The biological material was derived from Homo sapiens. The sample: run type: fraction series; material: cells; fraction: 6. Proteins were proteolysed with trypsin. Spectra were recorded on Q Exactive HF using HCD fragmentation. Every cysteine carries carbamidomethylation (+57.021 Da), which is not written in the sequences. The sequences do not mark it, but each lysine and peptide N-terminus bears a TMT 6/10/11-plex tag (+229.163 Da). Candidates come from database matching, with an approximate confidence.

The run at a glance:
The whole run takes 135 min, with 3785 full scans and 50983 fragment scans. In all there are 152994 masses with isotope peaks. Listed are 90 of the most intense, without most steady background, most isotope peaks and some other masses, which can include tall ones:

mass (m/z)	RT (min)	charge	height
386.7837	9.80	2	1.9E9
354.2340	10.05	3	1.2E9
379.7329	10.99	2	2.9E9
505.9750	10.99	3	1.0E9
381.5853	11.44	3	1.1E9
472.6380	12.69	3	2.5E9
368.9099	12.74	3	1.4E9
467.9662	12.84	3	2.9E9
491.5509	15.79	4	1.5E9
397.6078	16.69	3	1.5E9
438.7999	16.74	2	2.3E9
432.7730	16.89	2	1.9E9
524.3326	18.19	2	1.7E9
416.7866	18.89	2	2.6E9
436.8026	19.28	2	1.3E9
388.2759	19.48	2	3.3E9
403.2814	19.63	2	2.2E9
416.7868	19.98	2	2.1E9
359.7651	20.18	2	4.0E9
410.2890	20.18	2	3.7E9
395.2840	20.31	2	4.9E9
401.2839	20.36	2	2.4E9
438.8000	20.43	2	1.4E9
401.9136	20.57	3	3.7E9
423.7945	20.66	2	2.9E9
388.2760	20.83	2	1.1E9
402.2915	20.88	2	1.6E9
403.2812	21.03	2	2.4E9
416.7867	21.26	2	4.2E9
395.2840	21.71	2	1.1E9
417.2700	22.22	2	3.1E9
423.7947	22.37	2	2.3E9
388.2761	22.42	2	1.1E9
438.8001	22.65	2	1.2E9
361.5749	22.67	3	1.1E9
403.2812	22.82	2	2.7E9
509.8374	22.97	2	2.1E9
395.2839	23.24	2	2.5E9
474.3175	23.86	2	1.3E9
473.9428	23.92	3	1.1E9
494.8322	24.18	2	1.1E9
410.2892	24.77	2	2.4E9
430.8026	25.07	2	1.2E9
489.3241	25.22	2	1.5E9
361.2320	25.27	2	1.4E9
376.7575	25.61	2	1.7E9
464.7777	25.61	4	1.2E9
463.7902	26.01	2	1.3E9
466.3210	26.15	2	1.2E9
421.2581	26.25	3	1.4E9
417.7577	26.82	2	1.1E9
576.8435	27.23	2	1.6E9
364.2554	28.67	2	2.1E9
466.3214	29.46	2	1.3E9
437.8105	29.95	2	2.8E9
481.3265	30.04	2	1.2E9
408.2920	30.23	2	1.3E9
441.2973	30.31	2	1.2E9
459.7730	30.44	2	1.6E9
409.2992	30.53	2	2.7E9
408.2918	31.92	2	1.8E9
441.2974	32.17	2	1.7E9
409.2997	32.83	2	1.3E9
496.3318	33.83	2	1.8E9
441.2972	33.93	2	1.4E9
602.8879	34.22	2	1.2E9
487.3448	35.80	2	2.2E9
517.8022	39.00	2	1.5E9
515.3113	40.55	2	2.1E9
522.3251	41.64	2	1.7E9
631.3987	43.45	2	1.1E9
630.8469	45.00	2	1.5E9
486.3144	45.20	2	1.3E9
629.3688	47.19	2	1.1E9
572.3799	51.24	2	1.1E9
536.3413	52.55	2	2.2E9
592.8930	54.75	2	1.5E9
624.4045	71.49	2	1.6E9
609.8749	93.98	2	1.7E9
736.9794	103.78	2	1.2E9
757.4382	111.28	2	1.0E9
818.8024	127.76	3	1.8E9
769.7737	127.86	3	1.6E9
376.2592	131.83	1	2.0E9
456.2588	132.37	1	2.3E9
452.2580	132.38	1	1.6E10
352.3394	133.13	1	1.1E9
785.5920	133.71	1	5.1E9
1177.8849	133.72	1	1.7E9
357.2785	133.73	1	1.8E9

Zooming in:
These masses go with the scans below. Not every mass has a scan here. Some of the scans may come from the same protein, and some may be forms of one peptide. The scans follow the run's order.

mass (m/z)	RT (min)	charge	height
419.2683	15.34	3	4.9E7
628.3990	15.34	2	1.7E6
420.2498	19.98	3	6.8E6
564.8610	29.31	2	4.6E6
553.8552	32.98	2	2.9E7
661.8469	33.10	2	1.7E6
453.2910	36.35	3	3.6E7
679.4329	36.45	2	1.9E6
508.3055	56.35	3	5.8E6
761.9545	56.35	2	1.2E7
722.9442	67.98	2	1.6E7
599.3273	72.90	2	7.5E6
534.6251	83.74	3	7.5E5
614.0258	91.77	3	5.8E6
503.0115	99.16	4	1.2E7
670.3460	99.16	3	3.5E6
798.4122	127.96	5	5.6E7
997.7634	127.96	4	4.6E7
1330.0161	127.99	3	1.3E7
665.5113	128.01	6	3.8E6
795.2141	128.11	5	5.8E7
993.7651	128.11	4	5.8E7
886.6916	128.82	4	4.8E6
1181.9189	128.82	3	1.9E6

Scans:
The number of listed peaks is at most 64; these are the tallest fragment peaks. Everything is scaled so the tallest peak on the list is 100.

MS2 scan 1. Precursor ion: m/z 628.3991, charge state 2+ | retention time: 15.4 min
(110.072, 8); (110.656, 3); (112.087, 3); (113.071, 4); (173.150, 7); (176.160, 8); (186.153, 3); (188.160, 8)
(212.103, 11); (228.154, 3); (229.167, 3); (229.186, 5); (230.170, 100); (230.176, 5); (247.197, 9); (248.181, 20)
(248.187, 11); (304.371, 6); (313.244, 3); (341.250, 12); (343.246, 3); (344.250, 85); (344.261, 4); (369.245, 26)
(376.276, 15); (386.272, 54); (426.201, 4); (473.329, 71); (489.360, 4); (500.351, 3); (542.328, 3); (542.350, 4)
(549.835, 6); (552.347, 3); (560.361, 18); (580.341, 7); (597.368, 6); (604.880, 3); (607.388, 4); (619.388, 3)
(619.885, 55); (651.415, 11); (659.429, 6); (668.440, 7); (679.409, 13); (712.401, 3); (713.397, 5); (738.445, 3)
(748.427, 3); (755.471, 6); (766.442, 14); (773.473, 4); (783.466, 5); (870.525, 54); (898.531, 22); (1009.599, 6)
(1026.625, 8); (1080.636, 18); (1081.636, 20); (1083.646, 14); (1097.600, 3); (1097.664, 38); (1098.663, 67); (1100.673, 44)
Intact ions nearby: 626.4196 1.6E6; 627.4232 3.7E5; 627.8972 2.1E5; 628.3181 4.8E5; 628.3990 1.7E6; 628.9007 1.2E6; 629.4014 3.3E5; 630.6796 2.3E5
Assigned peaks: 230.170 [intact tag]; 473.329 [y2]; 619.885 [p-NH3 2+]; 386.272 [b1]; 870.525 [y6]; 560.361 [y3]; 376.276 [y1]; 766.442 [b5-NH3]; 679.409 [b4-NH3]; 580.341 [b3-NH3]; 597.368 [b3]; 659.429 [y4]; 755.471 [a5]; 783.466 [b5]; 542.350 [y3-H2O]; 773.473 [y5]; 619.388 [p-H2O 2+]; 112.087 [R-NH3 immonium]
What it could be:
  RPNVSPK [0.99]

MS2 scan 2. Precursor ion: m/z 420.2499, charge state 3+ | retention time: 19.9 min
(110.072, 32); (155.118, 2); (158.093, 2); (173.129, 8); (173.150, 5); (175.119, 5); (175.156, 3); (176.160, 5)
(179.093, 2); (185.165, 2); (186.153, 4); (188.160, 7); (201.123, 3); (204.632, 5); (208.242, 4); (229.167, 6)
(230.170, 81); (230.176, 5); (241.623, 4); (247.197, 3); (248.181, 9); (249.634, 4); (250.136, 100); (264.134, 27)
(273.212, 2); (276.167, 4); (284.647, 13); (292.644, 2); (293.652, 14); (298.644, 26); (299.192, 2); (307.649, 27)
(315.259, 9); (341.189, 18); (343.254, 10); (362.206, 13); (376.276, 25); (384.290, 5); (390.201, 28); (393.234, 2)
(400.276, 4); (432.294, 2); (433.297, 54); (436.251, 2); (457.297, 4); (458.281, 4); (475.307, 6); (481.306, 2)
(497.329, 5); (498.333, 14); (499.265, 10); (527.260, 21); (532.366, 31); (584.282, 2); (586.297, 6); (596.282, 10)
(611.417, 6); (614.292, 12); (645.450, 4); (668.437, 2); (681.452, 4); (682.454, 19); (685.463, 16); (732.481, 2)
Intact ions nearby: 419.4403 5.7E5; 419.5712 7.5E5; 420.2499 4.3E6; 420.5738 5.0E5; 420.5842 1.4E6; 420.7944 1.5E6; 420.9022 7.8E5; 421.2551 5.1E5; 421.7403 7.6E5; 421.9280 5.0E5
Assigned peaks: 230.170 [intact tag]; 433.297 [y2]; 110.072 [H immonium]; 532.366 [y3]; 390.201 [b1]; 264.134 [b2 2+]; 307.649 [b3 2+]; 298.644 [b3-H2O 2+]; 376.276 [y1]; 527.260 [b2]; 362.206 [a1]; 614.292 [b3]; 499.265 [a2]; 596.282 [b3-H2O]; 173.129 [int. SL-CO]; 586.297 [a3]; 645.450 [y4]; 201.123 [int. SL]; 732.481 [y5]
What it could be:
  CHSLVGK [0.99]

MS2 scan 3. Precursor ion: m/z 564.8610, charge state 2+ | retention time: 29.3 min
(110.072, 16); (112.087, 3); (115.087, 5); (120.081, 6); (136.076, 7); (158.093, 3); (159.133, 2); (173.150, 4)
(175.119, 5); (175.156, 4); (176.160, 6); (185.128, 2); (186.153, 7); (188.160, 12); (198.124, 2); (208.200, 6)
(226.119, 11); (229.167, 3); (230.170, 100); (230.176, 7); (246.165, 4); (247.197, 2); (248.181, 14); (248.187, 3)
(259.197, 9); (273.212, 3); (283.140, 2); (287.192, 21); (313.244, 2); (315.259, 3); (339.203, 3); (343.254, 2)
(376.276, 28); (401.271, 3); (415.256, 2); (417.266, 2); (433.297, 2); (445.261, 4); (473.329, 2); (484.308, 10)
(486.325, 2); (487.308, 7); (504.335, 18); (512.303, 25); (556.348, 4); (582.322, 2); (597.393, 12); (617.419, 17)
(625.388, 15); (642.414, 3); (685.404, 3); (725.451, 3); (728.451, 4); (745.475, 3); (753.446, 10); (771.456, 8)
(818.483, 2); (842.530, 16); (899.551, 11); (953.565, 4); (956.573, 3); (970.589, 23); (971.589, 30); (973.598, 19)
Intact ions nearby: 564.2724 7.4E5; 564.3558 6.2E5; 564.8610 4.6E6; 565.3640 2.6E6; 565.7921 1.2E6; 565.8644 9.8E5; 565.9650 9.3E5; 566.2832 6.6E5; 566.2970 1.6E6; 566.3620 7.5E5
Assigned peaks: 230.170 [intact tag]; 376.276 [y1]; 512.303 [b4]; 287.192 [b1]; 504.335 [y3]; 617.419 [y4]; 842.530 [y7]; 625.388 [b5]; 597.393 [a5]; 226.119 [int. APG]; 484.308 [a4]; 753.446 [b7]; 259.197 [a1]; 487.308 [y3-NH3]; 556.348 [p-NH3 2+]; 725.451 [a7]; 339.203 [int. APGL]; 486.325 [y3-H2O]; 433.297 [y2]
What it could be:
  GAPGLAGK [0.85]
  GPAGLAGK [0.10]
The peaks leave doubt about the order of one residue pair.

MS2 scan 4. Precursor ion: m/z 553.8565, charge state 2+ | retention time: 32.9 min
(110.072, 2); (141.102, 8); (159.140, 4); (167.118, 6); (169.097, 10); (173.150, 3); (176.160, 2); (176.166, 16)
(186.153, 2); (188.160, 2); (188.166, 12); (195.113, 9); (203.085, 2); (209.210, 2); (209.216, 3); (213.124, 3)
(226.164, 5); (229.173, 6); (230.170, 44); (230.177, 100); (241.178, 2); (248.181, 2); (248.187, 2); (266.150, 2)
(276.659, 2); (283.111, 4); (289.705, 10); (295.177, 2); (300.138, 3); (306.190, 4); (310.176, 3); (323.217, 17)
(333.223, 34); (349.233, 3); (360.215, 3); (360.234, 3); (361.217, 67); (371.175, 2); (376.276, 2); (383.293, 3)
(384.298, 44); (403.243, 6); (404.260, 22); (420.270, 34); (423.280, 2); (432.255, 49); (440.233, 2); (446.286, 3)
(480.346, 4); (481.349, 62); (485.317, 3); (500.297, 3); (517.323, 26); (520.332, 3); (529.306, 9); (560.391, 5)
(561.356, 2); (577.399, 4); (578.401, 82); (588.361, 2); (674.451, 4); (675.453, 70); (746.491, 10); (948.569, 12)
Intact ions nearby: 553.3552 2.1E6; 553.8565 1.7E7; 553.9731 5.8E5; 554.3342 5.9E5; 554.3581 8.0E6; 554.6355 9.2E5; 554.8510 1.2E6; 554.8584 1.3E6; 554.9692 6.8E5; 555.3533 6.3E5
Assigned peaks: -
What it could be: no confident match

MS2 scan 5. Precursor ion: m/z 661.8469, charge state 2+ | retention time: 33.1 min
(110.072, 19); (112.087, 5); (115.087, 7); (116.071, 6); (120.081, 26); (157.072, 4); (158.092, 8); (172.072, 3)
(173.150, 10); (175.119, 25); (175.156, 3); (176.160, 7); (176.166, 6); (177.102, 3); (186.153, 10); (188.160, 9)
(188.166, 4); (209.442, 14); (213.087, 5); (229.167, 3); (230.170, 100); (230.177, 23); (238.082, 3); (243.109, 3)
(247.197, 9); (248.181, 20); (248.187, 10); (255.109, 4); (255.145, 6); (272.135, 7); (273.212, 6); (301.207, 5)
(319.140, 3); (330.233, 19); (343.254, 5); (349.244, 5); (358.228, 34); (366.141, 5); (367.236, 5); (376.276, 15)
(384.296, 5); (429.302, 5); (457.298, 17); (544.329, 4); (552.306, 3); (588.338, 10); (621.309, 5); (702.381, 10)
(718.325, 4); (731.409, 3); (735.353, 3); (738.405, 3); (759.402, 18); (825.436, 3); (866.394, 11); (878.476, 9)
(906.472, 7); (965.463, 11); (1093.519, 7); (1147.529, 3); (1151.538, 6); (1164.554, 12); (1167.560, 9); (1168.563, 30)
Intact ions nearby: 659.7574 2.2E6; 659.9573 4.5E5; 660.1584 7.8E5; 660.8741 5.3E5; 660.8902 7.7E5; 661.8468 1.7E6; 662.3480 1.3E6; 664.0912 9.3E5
Assigned peaks: 230.170 [intact tag]; 358.228 [b1]; 120.081 [F immonium]; 175.119 [y1]; 330.233 [a1]; 759.402 [b5]; 457.298 [b2]; 866.394 [y7]; 965.463 [y8]; 588.338 [b3]; 702.381 [b4]; 878.476 [a6]; 158.092 [y1-NH3]; 272.135 [y2-NH3]; 906.472 [b6]; 621.309 [y5]; 112.087 [R-NH3 immonium]; 429.302 [a2]; 718.325 [y6-NH3]; 735.353 [y6]; 731.409 [a5]; 319.140 [int. NGF]
What it could be:
  QVMNGFQNR [0.99]

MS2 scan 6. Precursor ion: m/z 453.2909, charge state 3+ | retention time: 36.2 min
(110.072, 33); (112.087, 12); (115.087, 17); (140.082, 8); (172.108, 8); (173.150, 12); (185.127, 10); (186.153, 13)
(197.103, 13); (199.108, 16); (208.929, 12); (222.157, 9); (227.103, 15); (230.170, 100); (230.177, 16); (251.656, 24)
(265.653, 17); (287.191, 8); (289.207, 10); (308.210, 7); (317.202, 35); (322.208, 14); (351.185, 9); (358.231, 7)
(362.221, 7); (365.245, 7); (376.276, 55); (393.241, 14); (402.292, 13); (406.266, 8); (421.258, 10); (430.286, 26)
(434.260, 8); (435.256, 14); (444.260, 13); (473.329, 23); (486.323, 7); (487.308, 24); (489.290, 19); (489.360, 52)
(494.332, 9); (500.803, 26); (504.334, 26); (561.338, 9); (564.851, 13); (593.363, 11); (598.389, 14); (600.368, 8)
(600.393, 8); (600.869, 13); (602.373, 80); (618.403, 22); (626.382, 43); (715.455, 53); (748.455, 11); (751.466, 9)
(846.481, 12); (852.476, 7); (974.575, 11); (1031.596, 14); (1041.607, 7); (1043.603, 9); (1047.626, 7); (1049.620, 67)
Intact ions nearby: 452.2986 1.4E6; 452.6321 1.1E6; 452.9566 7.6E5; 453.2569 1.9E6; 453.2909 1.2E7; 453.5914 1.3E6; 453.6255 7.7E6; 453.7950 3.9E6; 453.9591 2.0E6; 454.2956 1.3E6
Assigned peaks: 230.170 [intact tag]; 376.276 [y1]; 715.455 [y4]; 489.360 [y2]; 626.382 [b4-NH3]; 317.202 [b1]; 430.286 [b2]; 487.308 [b3]; 618.403 [y3]; 322.208 [b4 2+]; 435.256 [b6 2+]; 402.292 [a2]; 112.087 [R-NH3 immonium]; 289.207 [a1]; 600.393 [y3-H2O]; 852.476 [b6-NH3]; 358.231 [y4 2+]; 362.221 [b5-NH3 2+]
What it could be:
  SIGRPELK [0.99]

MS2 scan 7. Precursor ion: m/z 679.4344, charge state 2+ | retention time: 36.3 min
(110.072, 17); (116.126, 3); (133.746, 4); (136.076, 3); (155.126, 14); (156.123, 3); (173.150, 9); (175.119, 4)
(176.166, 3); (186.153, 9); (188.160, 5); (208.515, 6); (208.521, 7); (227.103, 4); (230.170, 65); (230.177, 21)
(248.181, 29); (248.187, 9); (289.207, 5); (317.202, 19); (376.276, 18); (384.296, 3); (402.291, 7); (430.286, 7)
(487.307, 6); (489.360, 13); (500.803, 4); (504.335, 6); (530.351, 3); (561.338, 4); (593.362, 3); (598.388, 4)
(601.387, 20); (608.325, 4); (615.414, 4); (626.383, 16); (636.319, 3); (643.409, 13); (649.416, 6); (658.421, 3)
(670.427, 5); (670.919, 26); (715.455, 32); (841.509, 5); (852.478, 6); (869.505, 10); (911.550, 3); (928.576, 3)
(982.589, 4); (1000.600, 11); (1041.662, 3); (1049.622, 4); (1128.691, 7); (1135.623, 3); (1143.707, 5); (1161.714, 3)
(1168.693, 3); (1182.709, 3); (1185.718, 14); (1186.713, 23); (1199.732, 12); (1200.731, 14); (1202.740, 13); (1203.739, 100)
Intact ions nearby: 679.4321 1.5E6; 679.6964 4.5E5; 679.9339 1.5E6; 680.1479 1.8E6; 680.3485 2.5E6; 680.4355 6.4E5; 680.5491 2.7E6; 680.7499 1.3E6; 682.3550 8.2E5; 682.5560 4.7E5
The same neutral mass as scan 6, in a different charge state and at about the same time. Shared peaks include that scan's b1, b2, b3, y1, y2 and y4.
Assigned peaks: 230.170 [intact tag]; 715.455 [y4]; 670.919 [p-NH3 2+]; 317.202 [b1]; 376.276 [y1]; 626.383 [b4-NH3]; 489.360 [y2]; 643.409 [b4]; 869.505 [b6]; 402.291 [a2]; 430.286 [b2]; 852.478 [b6-NH3]; 487.307 [b3]; 289.207 [a1]; 670.427 [p-H2O 2+]; 841.509 [a6]; 615.414 [a4]; 982.589 [b7]; 911.550 [y6-NH3]; 1041.662 [y7]; 928.576 [y6]
What it could be:
  SIGRPELK [0.99]

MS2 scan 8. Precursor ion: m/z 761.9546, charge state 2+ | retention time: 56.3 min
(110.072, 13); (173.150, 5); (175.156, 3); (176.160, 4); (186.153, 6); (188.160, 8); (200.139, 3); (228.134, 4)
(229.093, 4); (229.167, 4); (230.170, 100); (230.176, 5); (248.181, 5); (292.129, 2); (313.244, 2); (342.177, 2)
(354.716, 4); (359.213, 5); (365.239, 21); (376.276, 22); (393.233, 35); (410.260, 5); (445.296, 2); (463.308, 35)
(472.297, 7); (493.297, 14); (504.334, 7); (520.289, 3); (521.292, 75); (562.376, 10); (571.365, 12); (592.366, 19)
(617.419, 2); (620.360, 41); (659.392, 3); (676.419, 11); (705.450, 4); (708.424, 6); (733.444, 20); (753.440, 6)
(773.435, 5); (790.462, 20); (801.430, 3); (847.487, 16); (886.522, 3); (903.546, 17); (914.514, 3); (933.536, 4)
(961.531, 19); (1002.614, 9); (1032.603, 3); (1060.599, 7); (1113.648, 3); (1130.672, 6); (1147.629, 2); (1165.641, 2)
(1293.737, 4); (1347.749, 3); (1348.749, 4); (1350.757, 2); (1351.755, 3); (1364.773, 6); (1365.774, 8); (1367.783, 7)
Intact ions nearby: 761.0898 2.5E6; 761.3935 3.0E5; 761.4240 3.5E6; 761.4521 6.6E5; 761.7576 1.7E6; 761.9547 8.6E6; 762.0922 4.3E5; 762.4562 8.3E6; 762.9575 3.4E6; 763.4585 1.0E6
Assigned peaks: 230.170 [intact tag]; 521.292 [b2]; 620.360 [b3]; 463.308 [y2]; 393.233 [b1]; 376.276 [y1]; 365.239 [a1]; 790.462 [y5]; 733.444 [b4]; 592.366 [a3]; 961.531 [b6]; 903.546 [y6]; 847.487 [b5]; 493.297 [a2]; 676.419 [y4]; 562.376 [y3]; 1002.614 [y7]; 1060.599 [b7]; 753.440 [p-NH3 2+]; 1130.672 [y8]; 773.435 [y5-NH3]; 933.536 [a6]; 228.134 [int. QV]; 229.093 [int. NN]; 705.450 [a4]; 1113.648 [y8-NH3]; 200.139 [int. QV-CO]; 1032.603 [a7]; 659.392 [y4-NH3]; 886.522 [y6-NH3]; 342.177 [int. INN]; 1147.629 [b8]; 445.296 [y2-H2O]
What it could be:
  YQVINNVSK [0.99]
Looks chimeric with: EIVHIQAGQCGNQIGAK (3+), giving 472.297 [b2]; 504.334 [y3]; 571.365 [b3]; 617.419 [y4]; 708.424 [b4]

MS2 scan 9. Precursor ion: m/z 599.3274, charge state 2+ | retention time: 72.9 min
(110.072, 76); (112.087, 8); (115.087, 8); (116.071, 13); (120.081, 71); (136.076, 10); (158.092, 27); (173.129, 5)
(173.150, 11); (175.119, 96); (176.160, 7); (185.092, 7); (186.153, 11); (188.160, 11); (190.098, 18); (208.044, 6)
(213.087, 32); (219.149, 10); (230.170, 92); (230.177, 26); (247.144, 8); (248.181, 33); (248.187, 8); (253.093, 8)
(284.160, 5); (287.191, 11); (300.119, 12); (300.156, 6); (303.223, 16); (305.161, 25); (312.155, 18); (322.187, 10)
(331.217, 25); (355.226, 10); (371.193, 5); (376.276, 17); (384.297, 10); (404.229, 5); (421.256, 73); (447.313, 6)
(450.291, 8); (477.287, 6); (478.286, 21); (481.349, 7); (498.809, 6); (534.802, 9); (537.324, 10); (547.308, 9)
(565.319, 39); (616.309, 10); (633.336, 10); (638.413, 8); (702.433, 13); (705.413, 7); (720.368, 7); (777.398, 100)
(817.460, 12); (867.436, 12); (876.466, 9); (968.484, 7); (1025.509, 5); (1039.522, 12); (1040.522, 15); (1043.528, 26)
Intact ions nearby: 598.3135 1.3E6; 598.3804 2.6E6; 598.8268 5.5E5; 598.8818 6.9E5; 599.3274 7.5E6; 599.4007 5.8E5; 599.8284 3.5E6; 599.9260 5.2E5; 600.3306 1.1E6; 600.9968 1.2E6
Assigned peaks: 777.398 [b5]; 175.119 [y1]; 230.170 [intact tag]; 421.256 [y3]; 120.081 [F immonium]; 565.319 [b3]; 213.087 [int. PD]; 158.092 [y1-NH3]; 331.217 [b1]; 305.161 [y2-NH3]; 478.286 [b2]; 312.155 [int. PDV]; 303.223 [a1]; 300.119 [int. SPD]; 867.436 [y7]; 633.336 [y5]; 616.309 [y5-NH3]; 219.149 [int. VF-CO]; 322.187 [y2]; 537.324 [a3]; 547.308 [b3-H2O]; 876.466 [b6]; 450.291 [a2]; 112.087 [R-NH3 immonium]; 247.144 [int. VF]; 720.368 [y6]; 185.092 [int. SP]; 404.229 [y3-NH3]
What it could be:
  TFSPDVFR [0.99]

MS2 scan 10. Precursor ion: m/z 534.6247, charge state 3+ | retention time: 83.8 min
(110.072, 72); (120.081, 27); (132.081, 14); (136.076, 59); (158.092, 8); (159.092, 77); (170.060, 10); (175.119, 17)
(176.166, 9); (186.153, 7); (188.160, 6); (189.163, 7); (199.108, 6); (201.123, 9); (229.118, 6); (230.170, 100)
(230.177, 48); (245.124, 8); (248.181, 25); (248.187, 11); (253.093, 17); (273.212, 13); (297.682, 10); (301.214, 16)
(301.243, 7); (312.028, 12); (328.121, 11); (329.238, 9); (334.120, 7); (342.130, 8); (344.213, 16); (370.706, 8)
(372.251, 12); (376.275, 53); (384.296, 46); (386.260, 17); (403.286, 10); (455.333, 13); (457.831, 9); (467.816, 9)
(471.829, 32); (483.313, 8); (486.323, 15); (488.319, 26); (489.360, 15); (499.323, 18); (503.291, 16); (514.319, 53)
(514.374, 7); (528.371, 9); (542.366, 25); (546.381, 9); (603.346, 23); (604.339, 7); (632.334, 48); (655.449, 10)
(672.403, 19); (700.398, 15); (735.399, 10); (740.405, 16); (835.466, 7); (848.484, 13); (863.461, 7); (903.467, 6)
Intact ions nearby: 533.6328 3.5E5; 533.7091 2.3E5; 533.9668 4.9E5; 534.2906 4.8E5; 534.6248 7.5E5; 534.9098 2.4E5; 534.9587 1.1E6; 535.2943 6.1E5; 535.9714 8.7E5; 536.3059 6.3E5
Assigned peaks: -
What it could be: none found

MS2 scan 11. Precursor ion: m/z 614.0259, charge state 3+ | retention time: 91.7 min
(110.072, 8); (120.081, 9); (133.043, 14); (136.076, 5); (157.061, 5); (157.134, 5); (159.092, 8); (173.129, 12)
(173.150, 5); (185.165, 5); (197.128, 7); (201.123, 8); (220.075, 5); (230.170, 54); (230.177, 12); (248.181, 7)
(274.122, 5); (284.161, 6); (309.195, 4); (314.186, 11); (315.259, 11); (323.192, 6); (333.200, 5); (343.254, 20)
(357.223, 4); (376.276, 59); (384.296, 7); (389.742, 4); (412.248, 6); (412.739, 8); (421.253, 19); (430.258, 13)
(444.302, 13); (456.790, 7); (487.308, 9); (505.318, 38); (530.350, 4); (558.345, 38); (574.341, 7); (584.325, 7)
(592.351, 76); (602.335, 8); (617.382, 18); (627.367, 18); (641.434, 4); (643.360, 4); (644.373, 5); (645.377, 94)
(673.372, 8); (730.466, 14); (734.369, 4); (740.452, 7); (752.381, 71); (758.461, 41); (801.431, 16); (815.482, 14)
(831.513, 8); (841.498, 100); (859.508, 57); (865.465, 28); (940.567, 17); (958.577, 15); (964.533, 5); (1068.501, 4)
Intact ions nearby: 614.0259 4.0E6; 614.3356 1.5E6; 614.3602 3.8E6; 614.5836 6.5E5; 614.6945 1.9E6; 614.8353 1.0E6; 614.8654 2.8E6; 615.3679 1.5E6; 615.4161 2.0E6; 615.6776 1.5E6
Assigned peaks: 841.498 [b5-H2O]; 859.508 [b5]; 343.254 [b1]; 421.253 [b5-H2O 2+]; 617.382 [b3]; 627.367 [y5]; 730.466 [b4]; 430.258 [b5 2+]; 315.259 [a1]; 314.186 [y5 2+]; 110.072 [H immonium]; 831.513 [a5]; 964.533 [y8-NH3]; 309.195 [b3 2+]
What it could be:
  IHHLETRPAQRPR [0.45]
  other [0.55]

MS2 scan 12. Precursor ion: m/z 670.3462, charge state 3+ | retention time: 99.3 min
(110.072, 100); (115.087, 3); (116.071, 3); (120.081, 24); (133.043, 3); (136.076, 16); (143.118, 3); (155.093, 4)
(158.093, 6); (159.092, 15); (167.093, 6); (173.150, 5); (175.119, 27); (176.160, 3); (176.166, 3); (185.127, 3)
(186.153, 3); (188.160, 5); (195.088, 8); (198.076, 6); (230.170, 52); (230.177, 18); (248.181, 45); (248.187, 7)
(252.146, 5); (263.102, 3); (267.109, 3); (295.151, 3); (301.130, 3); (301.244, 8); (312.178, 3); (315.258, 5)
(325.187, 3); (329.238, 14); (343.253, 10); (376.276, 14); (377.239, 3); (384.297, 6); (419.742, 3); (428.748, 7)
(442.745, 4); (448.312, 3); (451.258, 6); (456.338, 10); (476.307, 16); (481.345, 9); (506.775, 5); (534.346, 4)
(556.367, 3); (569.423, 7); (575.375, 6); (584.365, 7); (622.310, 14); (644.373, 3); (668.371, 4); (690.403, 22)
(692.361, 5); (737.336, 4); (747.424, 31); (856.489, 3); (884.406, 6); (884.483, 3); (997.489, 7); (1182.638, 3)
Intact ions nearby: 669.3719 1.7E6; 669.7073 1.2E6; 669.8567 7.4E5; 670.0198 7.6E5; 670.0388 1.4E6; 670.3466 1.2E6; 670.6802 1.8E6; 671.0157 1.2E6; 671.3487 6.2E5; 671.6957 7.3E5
Assigned peaks: 110.072 [H immonium]; 230.170 [intact tag]; 747.424 [b5]; 175.119 [y1]; 120.081 [F immonium]; 690.403 [b4]; 136.076 [Y immonium]; 476.307 [b2]; 622.310 [y4]; 329.238 [b1]; 301.244 [a1]; 195.088 [int. GH]; 997.489 [y7]; 884.406 [y6]; 167.093 [int. GH-CO]; 158.093 [y1-NH3]; 575.375 [b3]; 506.775 [b7 2+]; 737.336 [y5]; 442.745 [b6 2+]; 295.151 [y2-NH3]; 884.483 [b6]; 263.102 [int. FD]; 856.489 [a6]; 301.130 [int. YH]; 312.178 [y2]; 448.312 [a2]
What it could be:
  VFVDGHQLFDFYHR [0.99]

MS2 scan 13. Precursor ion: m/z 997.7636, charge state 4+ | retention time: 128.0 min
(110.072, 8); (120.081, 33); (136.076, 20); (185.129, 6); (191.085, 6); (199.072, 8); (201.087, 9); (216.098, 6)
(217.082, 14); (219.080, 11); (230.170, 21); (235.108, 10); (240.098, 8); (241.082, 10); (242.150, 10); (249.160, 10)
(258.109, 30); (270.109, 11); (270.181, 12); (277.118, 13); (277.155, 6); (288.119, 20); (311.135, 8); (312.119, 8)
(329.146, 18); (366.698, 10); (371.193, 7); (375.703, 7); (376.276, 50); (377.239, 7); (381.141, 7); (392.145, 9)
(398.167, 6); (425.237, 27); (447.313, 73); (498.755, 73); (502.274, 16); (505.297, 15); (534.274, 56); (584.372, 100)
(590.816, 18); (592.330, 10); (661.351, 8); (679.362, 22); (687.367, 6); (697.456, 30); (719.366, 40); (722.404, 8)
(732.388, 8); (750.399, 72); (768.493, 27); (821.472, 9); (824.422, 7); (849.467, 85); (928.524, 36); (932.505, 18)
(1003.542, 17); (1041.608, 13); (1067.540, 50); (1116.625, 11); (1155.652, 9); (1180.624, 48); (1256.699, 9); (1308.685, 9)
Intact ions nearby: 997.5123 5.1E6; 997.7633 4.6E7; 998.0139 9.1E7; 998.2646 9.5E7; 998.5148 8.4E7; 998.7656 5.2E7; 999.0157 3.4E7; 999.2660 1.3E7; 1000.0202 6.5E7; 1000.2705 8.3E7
Assigned peaks: 584.372 [y3]; 849.467 [b6]; 447.313 [y2]; 750.399 [b5]; 1067.540 [b8]; 376.276 [y1]; 1180.624 [b9]; 928.524 [y6]; 120.081 [F immonium]; 697.456 [y4]; 258.109 [int. QE]; 768.493 [y5]; 679.362 [b4]; 230.170 [intact tag]; 136.076 [Y immonium]; 288.119 [int. EAS]; 932.505 [b7-CH4SO]; 329.146 [int. QEA]; 1003.542 [b8-CH4SO]; 505.297 [b2]; 217.082 [int. SE]; 1041.608 [y7]; 277.118 [int. FE]; 270.181 [int. LVG]; 1116.625 [b9-CH4SO]; 270.109 [int. EAS-H2O]; 219.080 [int. M[Oxidation]A]; 235.108 [int. AY]; 249.160 [int. YL-CO]; 592.330 [b3]; 242.150 [int. LQ]; 821.472 [a6]; 1155.652 [y8]; 392.145 [int. FED]; 1256.699 [y9]; 201.087 [int. EA]; 1308.685 [b10]; 311.135 [int. QEA-H2O]; 732.388 [b5-H2O]; 110.072 [H immonium]; 199.072 [int. SE-H2O]; 722.404 [a5]; 661.351 [b4-H2O]; 240.098 [int. QE-H2O]; 824.422 [y12 2+]; 371.193 [int. LQE]; 377.239 [b1]; 277.155 [int. YL]; 216.098 [int. QS]; 185.129 [int. AL]; 191.085 [int. M[Oxidation]A-CO]
What it could be:
  FQSSAVM[Oxidation]ALQEASEAYLVGLFEDTNLCAIHAK [0.99]

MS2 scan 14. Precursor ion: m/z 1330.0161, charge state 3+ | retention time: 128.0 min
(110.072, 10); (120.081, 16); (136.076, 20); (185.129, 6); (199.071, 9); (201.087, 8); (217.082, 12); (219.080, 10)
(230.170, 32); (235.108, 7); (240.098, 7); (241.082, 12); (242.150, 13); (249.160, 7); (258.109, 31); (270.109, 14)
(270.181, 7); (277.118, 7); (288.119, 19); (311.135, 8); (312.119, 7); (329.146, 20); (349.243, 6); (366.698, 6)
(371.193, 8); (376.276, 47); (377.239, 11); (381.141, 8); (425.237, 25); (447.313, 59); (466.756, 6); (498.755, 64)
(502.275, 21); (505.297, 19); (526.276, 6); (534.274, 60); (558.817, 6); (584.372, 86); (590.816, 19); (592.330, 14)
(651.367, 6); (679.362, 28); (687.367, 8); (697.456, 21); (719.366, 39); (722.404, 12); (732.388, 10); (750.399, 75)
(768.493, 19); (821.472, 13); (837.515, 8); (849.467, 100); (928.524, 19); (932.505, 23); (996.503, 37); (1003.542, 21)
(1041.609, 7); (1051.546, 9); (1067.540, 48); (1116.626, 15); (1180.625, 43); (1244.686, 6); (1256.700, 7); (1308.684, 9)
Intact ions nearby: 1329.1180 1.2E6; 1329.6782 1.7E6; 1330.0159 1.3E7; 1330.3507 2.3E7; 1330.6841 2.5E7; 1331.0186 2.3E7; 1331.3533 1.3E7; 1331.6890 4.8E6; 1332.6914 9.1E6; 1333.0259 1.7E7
Same neutral mass as scan 13, in a different charge state and at about the same time. Shared peaks include that scan's y1, y2, y3, y4, y5, y6, y7 and y9.
Assigned peaks: 849.467 [b6]; 584.372 [y3]; 750.399 [b5]; 447.313 [y2]; 1067.540 [b8]; 376.276 [y1]; 1180.625 [b9]; 996.503 [b7]; 230.170 [intact tag]; 258.109 [int. QE]; 679.362 [b4]; 932.505 [b7-CH4SO]; 1003.542 [b8-CH4SO]; 697.456 [y4]; 136.076 [Y immonium]; 329.146 [int. QEA]; 928.524 [y6]; 505.297 [b2]; 768.493 [y5]; 288.119 [int. EAS]; 120.081 [F immonium]; 1116.626 [b9-CH4SO]; 592.330 [b3]; 270.109 [int. EAS-H2O]; 242.150 [int. LQ]; 821.472 [a6]; 217.082 [int. SE]; 722.404 [a5]; 377.239 [b1]; 110.072 [H immonium]; 219.080 [int. M[Oxidation]A]; 732.388 [b5-H2O]; 199.071 [int. SE-H2O]; 1308.684 [b10]; 201.087 [int. EA]; 311.135 [int. QEA-H2O]; 371.193 [int. LQE]; 1256.700 [y9]; 277.118 [int. FE]; 240.098 [int. QE-H2O]; 270.181 [int. LVG]; 235.108 [int. AY]; 1041.609 [y7]; 185.129 [int. AL]; 1244.686 [b10-CH4SO]; 349.243 [a1]; 651.367 [a4]
What it could be:
  FQSSAVM[Oxidation]ALQEASEAYLVGLFEDTNLCAIHAK [0.99]

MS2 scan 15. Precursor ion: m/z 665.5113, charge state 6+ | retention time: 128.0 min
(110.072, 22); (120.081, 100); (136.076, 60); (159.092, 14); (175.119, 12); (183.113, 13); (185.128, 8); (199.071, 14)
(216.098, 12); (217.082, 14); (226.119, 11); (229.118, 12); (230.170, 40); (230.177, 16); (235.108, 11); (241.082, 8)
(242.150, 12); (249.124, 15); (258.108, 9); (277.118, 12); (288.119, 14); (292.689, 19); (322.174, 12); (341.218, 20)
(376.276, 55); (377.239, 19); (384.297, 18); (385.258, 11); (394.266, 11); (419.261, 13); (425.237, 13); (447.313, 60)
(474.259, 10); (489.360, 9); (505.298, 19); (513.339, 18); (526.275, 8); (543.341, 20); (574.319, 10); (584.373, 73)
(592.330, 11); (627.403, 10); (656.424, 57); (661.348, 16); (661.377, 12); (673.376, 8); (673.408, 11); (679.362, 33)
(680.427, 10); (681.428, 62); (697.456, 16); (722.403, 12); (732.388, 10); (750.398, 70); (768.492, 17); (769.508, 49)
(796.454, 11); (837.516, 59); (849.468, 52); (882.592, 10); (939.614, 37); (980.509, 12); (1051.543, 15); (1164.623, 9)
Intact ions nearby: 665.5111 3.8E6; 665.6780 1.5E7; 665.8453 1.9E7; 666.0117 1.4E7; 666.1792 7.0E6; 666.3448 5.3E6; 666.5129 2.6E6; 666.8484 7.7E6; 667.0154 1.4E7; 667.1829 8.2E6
The same neutral mass as scan 13, at another charge and at about the same time. Shared peaks include that scan's b4, b5, b6, y1, y2, y3, y4 and y5.
Assigned peaks: 120.081 [F immonium]; 584.373 [y3]; 750.398 [b5]; 447.313 [y2]; 136.076 [Y immonium]; 376.276 [y1]; 849.468 [b6]; 230.170 [intact tag]; 679.362 [b4]; 110.072 [H immonium]; 505.298 [b2]; 377.239 [b1]; 292.689 [y3 2+]; 768.492 [y5]; 661.348 [b4-H2O]; 697.456 [y4]; 249.124 [int. FE-CO]; 288.119 [int. EAS]; 217.082 [int. SE]; 199.071 [int. SE-H2O]; 216.098 [int. QS]; 277.118 [int. FE]; 722.403 [a5]; 242.150 [int. LQ]; 592.330 [b3]; 235.108 [int. AY]; 732.388 [b5-H2O]; 680.427 [y4-NH3]; 574.319 [b3-H2O]; 258.108 [int. QE]; 185.128 [int. AL]
What it could be:
  FQSSAVM[Oxidation]ALQEASEAYLVGLFEDTNLCAIHAK [0.90]

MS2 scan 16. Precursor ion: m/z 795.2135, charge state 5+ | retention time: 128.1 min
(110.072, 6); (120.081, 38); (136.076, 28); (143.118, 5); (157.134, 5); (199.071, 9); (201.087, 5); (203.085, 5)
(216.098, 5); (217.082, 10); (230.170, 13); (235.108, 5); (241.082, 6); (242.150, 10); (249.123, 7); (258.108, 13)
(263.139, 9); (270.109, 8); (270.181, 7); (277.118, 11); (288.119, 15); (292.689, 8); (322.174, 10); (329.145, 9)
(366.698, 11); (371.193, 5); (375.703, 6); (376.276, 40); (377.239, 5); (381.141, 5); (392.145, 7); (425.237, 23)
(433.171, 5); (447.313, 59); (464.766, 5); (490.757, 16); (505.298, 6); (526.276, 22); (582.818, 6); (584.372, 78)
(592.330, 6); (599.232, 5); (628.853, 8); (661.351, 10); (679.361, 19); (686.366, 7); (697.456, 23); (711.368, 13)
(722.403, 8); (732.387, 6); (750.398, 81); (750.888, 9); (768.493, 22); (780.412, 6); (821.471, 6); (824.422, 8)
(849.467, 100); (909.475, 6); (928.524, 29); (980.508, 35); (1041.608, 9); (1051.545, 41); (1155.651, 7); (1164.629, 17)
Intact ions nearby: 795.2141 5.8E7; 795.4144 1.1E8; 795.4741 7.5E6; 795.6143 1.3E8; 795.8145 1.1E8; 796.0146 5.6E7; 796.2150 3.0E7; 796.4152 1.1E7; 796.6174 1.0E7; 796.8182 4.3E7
Relative to scan 15, the neutral mass is about 15.99 Da lighter. The peaks in common include that scan's b5, b6, y1, y2, y3, y3 2+, y4 and y5.
Assigned peaks: 849.467 [b6]; 750.398 [b5]; 584.372 [y3]; 447.313 [y2]; 1051.545 [b8]; 376.276 [y1]; 120.081 [F immonium]; 980.508 [b7]; 928.524 [y6]; 136.076 [Y immonium]; 697.456 [y4]; 768.493 [y5]; 679.361 [b4]; 1164.629 [b9]; 288.119 [int. EAS]; 230.170 [intact tag]; 258.108 [int. QE]; 277.118 [int. FE]; 661.351 [b4-H2O]; 242.150 [int. LQ]; 217.082 [int. SE]; 750.888 [y11 2+]; 199.071 [int. SE-H2O]; 1041.608 [y7]; 329.145 [int. QEA]; 270.109 [int. EAS-H2O]; 292.689 [y3 2+]; 628.853 [y9 2+]; 824.422 [y12 2+]; 722.403 [a5]; 392.145 [int. FED]; 686.366 [y10 2+]; 1155.651 [y8]; 270.181 [int. LVG]; 249.123 [int. FE-CO]; 732.387 [b5-H2O]; 821.471 [a6]; 592.330 [b3]; 909.475 [y14 2+]; 110.072 [H immonium]; 505.298 [b2]; 464.766 [y6 2+]; 377.239 [b1]; 371.193 [int. LQE]; 216.098 [int. QS]; 235.108 [int. AY]; 201.087 [int. EA]; 203.085 [int. MA]
What it could be:
  FQSSAVMALQEASEAYLVGLFEDTNLCAIHAK [0.99]

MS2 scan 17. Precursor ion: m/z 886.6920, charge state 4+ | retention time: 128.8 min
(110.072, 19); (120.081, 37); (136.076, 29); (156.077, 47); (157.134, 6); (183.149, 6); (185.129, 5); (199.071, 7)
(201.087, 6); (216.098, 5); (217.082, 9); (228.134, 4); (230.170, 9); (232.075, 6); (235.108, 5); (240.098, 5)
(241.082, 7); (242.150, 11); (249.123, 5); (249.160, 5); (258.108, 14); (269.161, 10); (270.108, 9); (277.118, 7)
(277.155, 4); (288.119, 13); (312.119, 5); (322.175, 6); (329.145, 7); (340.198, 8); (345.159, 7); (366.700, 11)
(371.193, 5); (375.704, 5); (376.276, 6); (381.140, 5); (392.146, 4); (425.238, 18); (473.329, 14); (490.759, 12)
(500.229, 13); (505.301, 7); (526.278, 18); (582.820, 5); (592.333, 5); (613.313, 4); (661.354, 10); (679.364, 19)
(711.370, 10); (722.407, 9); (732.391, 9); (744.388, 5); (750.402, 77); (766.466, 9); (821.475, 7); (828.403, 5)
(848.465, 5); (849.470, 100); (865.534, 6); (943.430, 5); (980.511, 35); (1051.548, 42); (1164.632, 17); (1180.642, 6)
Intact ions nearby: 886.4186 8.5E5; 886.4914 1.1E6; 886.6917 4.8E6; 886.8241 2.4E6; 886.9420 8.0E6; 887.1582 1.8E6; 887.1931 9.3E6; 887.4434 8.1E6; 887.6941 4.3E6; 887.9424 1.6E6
Compared with scan 16, the neutral mass is about 428.29 Da lighter. Recurring here: that scan's b2, b3, b4, b5, b6, b7, b8 and b9. Shifted by that mass: scan 16's y3 to 156.077 (y1 here), y4 to 269.161 (y2 here), y5 to 340.198 (y3 here), y6 to 500.229 (y4 here), y7 to 613.313 (y5 here).
Assigned peaks: 849.470 [b6]; 750.402 [b5]; 156.077 [y1]; 1051.548 [b8]; 120.081 [F immonium]; 980.511 [b7]; 136.076 [Y immonium]; 110.072 [H immonium]; 679.364 [b4]; 1164.632 [b9]; 258.108 [int. QE]; 500.229 [y4]; 288.119 [int. EAS]; 242.150 [int. LQ]; 661.354 [b4-H2O]; 269.161 [y2]; 230.170 [intact tag]; 270.108 [int. EAS-H2O]; 217.082 [int. SE]; 732.391 [b5-H2O]; 722.407 [a5]; 340.198 [y3]; 277.118 [int. FE]; 505.301 [b2]; 345.159 [int. LCA]; 329.145 [int. QEA]; 199.071 [int. SE-H2O]; 821.475 [a6]; 232.075 [int. CA]; 201.087 [int. EA]; 157.134 [int. AL-CO]; 592.333 [b3]; 185.129 [int. AL]; 371.193 [int. LQE]; 235.108 [int. AY]; 216.098 [int. QS]; 828.403 [y7]; 249.123 [int. FE-CO]; 249.160 [int. YL-CO]; 240.098 [int. QE-H2O]; 943.430 [y8]; 277.155 [int. YL]; 613.313 [y5]; 228.134 [int. NL]; 392.146 [int. FED]
What it could be:
  FQSSAVMALQEASEAYLVGLFEDTNLCAIH [0.99]

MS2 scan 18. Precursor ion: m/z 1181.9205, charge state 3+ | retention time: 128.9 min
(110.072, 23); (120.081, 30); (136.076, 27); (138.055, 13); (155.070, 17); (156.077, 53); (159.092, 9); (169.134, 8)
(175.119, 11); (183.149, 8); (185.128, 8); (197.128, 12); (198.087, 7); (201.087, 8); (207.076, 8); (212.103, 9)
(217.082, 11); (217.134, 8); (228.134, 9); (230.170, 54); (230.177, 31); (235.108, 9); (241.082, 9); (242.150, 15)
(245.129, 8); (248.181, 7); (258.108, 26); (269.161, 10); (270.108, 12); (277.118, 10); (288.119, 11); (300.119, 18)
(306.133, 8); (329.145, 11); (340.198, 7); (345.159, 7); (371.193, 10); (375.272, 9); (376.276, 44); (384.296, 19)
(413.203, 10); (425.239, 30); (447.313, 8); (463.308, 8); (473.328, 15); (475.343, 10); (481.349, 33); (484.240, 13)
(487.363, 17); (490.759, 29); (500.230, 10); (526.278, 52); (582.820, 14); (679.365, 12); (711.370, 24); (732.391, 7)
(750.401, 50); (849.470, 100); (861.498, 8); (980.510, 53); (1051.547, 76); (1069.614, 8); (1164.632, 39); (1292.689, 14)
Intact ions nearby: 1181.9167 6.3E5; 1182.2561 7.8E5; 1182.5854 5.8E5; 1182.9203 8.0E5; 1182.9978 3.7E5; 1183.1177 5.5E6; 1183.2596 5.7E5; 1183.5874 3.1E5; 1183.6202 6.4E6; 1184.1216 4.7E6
Same neutral mass as scan 17, at another charge and at about the same time. Recurring here: scan 17's b6, b7, b8, b9, y1, y2, y3 and y4.
Assigned peaks: 849.470 [b6]; 1051.547 [b8]; 230.170 [intact tag]; 980.510 [b7]; 156.077 [y1]; 750.401 [b5]; 1164.632 [b9]; 120.081 [F immonium]; 136.076 [Y immonium]; 258.108 [int. QE]; 110.072 [H immonium]; 242.150 [int. LQ]; 1292.689 [b10]; 679.365 [b4]; 270.108 [int. EAS-H2O]; 288.119 [int. EAS]; 329.145 [int. QEA]; 217.082 [int. SE]; 371.193 [int. LQE]; 500.230 [y4]; 269.161 [y2]; 277.118 [int. FE]; 228.134 [int. NL]; 235.108 [int. AY]; 185.128 [int. AL]; 201.087 [int. EA]; 732.391 [b5-H2O]; 345.159 [int. LCA]; 340.198 [y3]
What it could be:
  FQSSAVMALQEASEAYLVGLFEDTNLCAIH [0.90]

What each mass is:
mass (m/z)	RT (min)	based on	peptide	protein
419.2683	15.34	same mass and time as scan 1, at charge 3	RPNVSPK	LYAR
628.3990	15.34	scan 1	RPNVSPK	LYAR
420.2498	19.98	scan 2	CHSLVGK	CASP6
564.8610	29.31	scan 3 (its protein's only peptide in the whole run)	GAPGLAGK	COL6A2 (rests on one peptide)
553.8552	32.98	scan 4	unknown	-
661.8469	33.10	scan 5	QVMNGFQNR	CTSL
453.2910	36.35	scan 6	SIGRPELK	PIR
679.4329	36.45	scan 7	SIGRPELK	PIR
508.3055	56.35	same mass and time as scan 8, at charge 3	YQVINNVSK	ANO6
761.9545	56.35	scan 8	YQVINNVSK	ANO6
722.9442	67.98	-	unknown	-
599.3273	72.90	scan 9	TFSPDVFR	CARS2
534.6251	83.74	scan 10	unknown	-
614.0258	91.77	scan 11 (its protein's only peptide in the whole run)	IHHLETRPAQRPR (only a guess)	TH, if the peptide is right (rests on one peptide)
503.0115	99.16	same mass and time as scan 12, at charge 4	VFVDGHQLFDFYHR	LGALSL
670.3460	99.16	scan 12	VFVDGHQLFDFYHR	LGALSL
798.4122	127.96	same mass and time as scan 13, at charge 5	FQSSAVM[Oxidation]ALQEASEAYLVGLFEDTNLCAIHAK	H3C15
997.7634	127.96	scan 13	FQSSAVM[Oxidation]ALQEASEAYLVGLFEDTNLCAIHAK	H3C15
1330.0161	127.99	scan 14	FQSSAVM[Oxidation]ALQEASEAYLVGLFEDTNLCAIHAK	H3C15
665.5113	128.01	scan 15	FQSSAVM[Oxidation]ALQEASEAYLVGLFEDTNLCAIHAK	H3C15
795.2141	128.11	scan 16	FQSSAVMALQEASEAYLVGLFEDTNLCAIHAK	H3C15
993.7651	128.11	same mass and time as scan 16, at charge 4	FQSSAVMALQEASEAYLVGLFEDTNLCAIHAK	H3C15
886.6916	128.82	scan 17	FQSSAVMALQEASEAYLVGLFEDTNLCAIH	H3C15
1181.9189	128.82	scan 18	FQSSAVMALQEASEAYLVGLFEDTNLCAIH	H3C15

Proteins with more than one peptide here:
- Scans 13, 14, 15, 16, 17 and 18: 2 peptides of Histone H3.2 (H3C15, Q71DI3). These scans cover residues 85-116 of its 136 residues.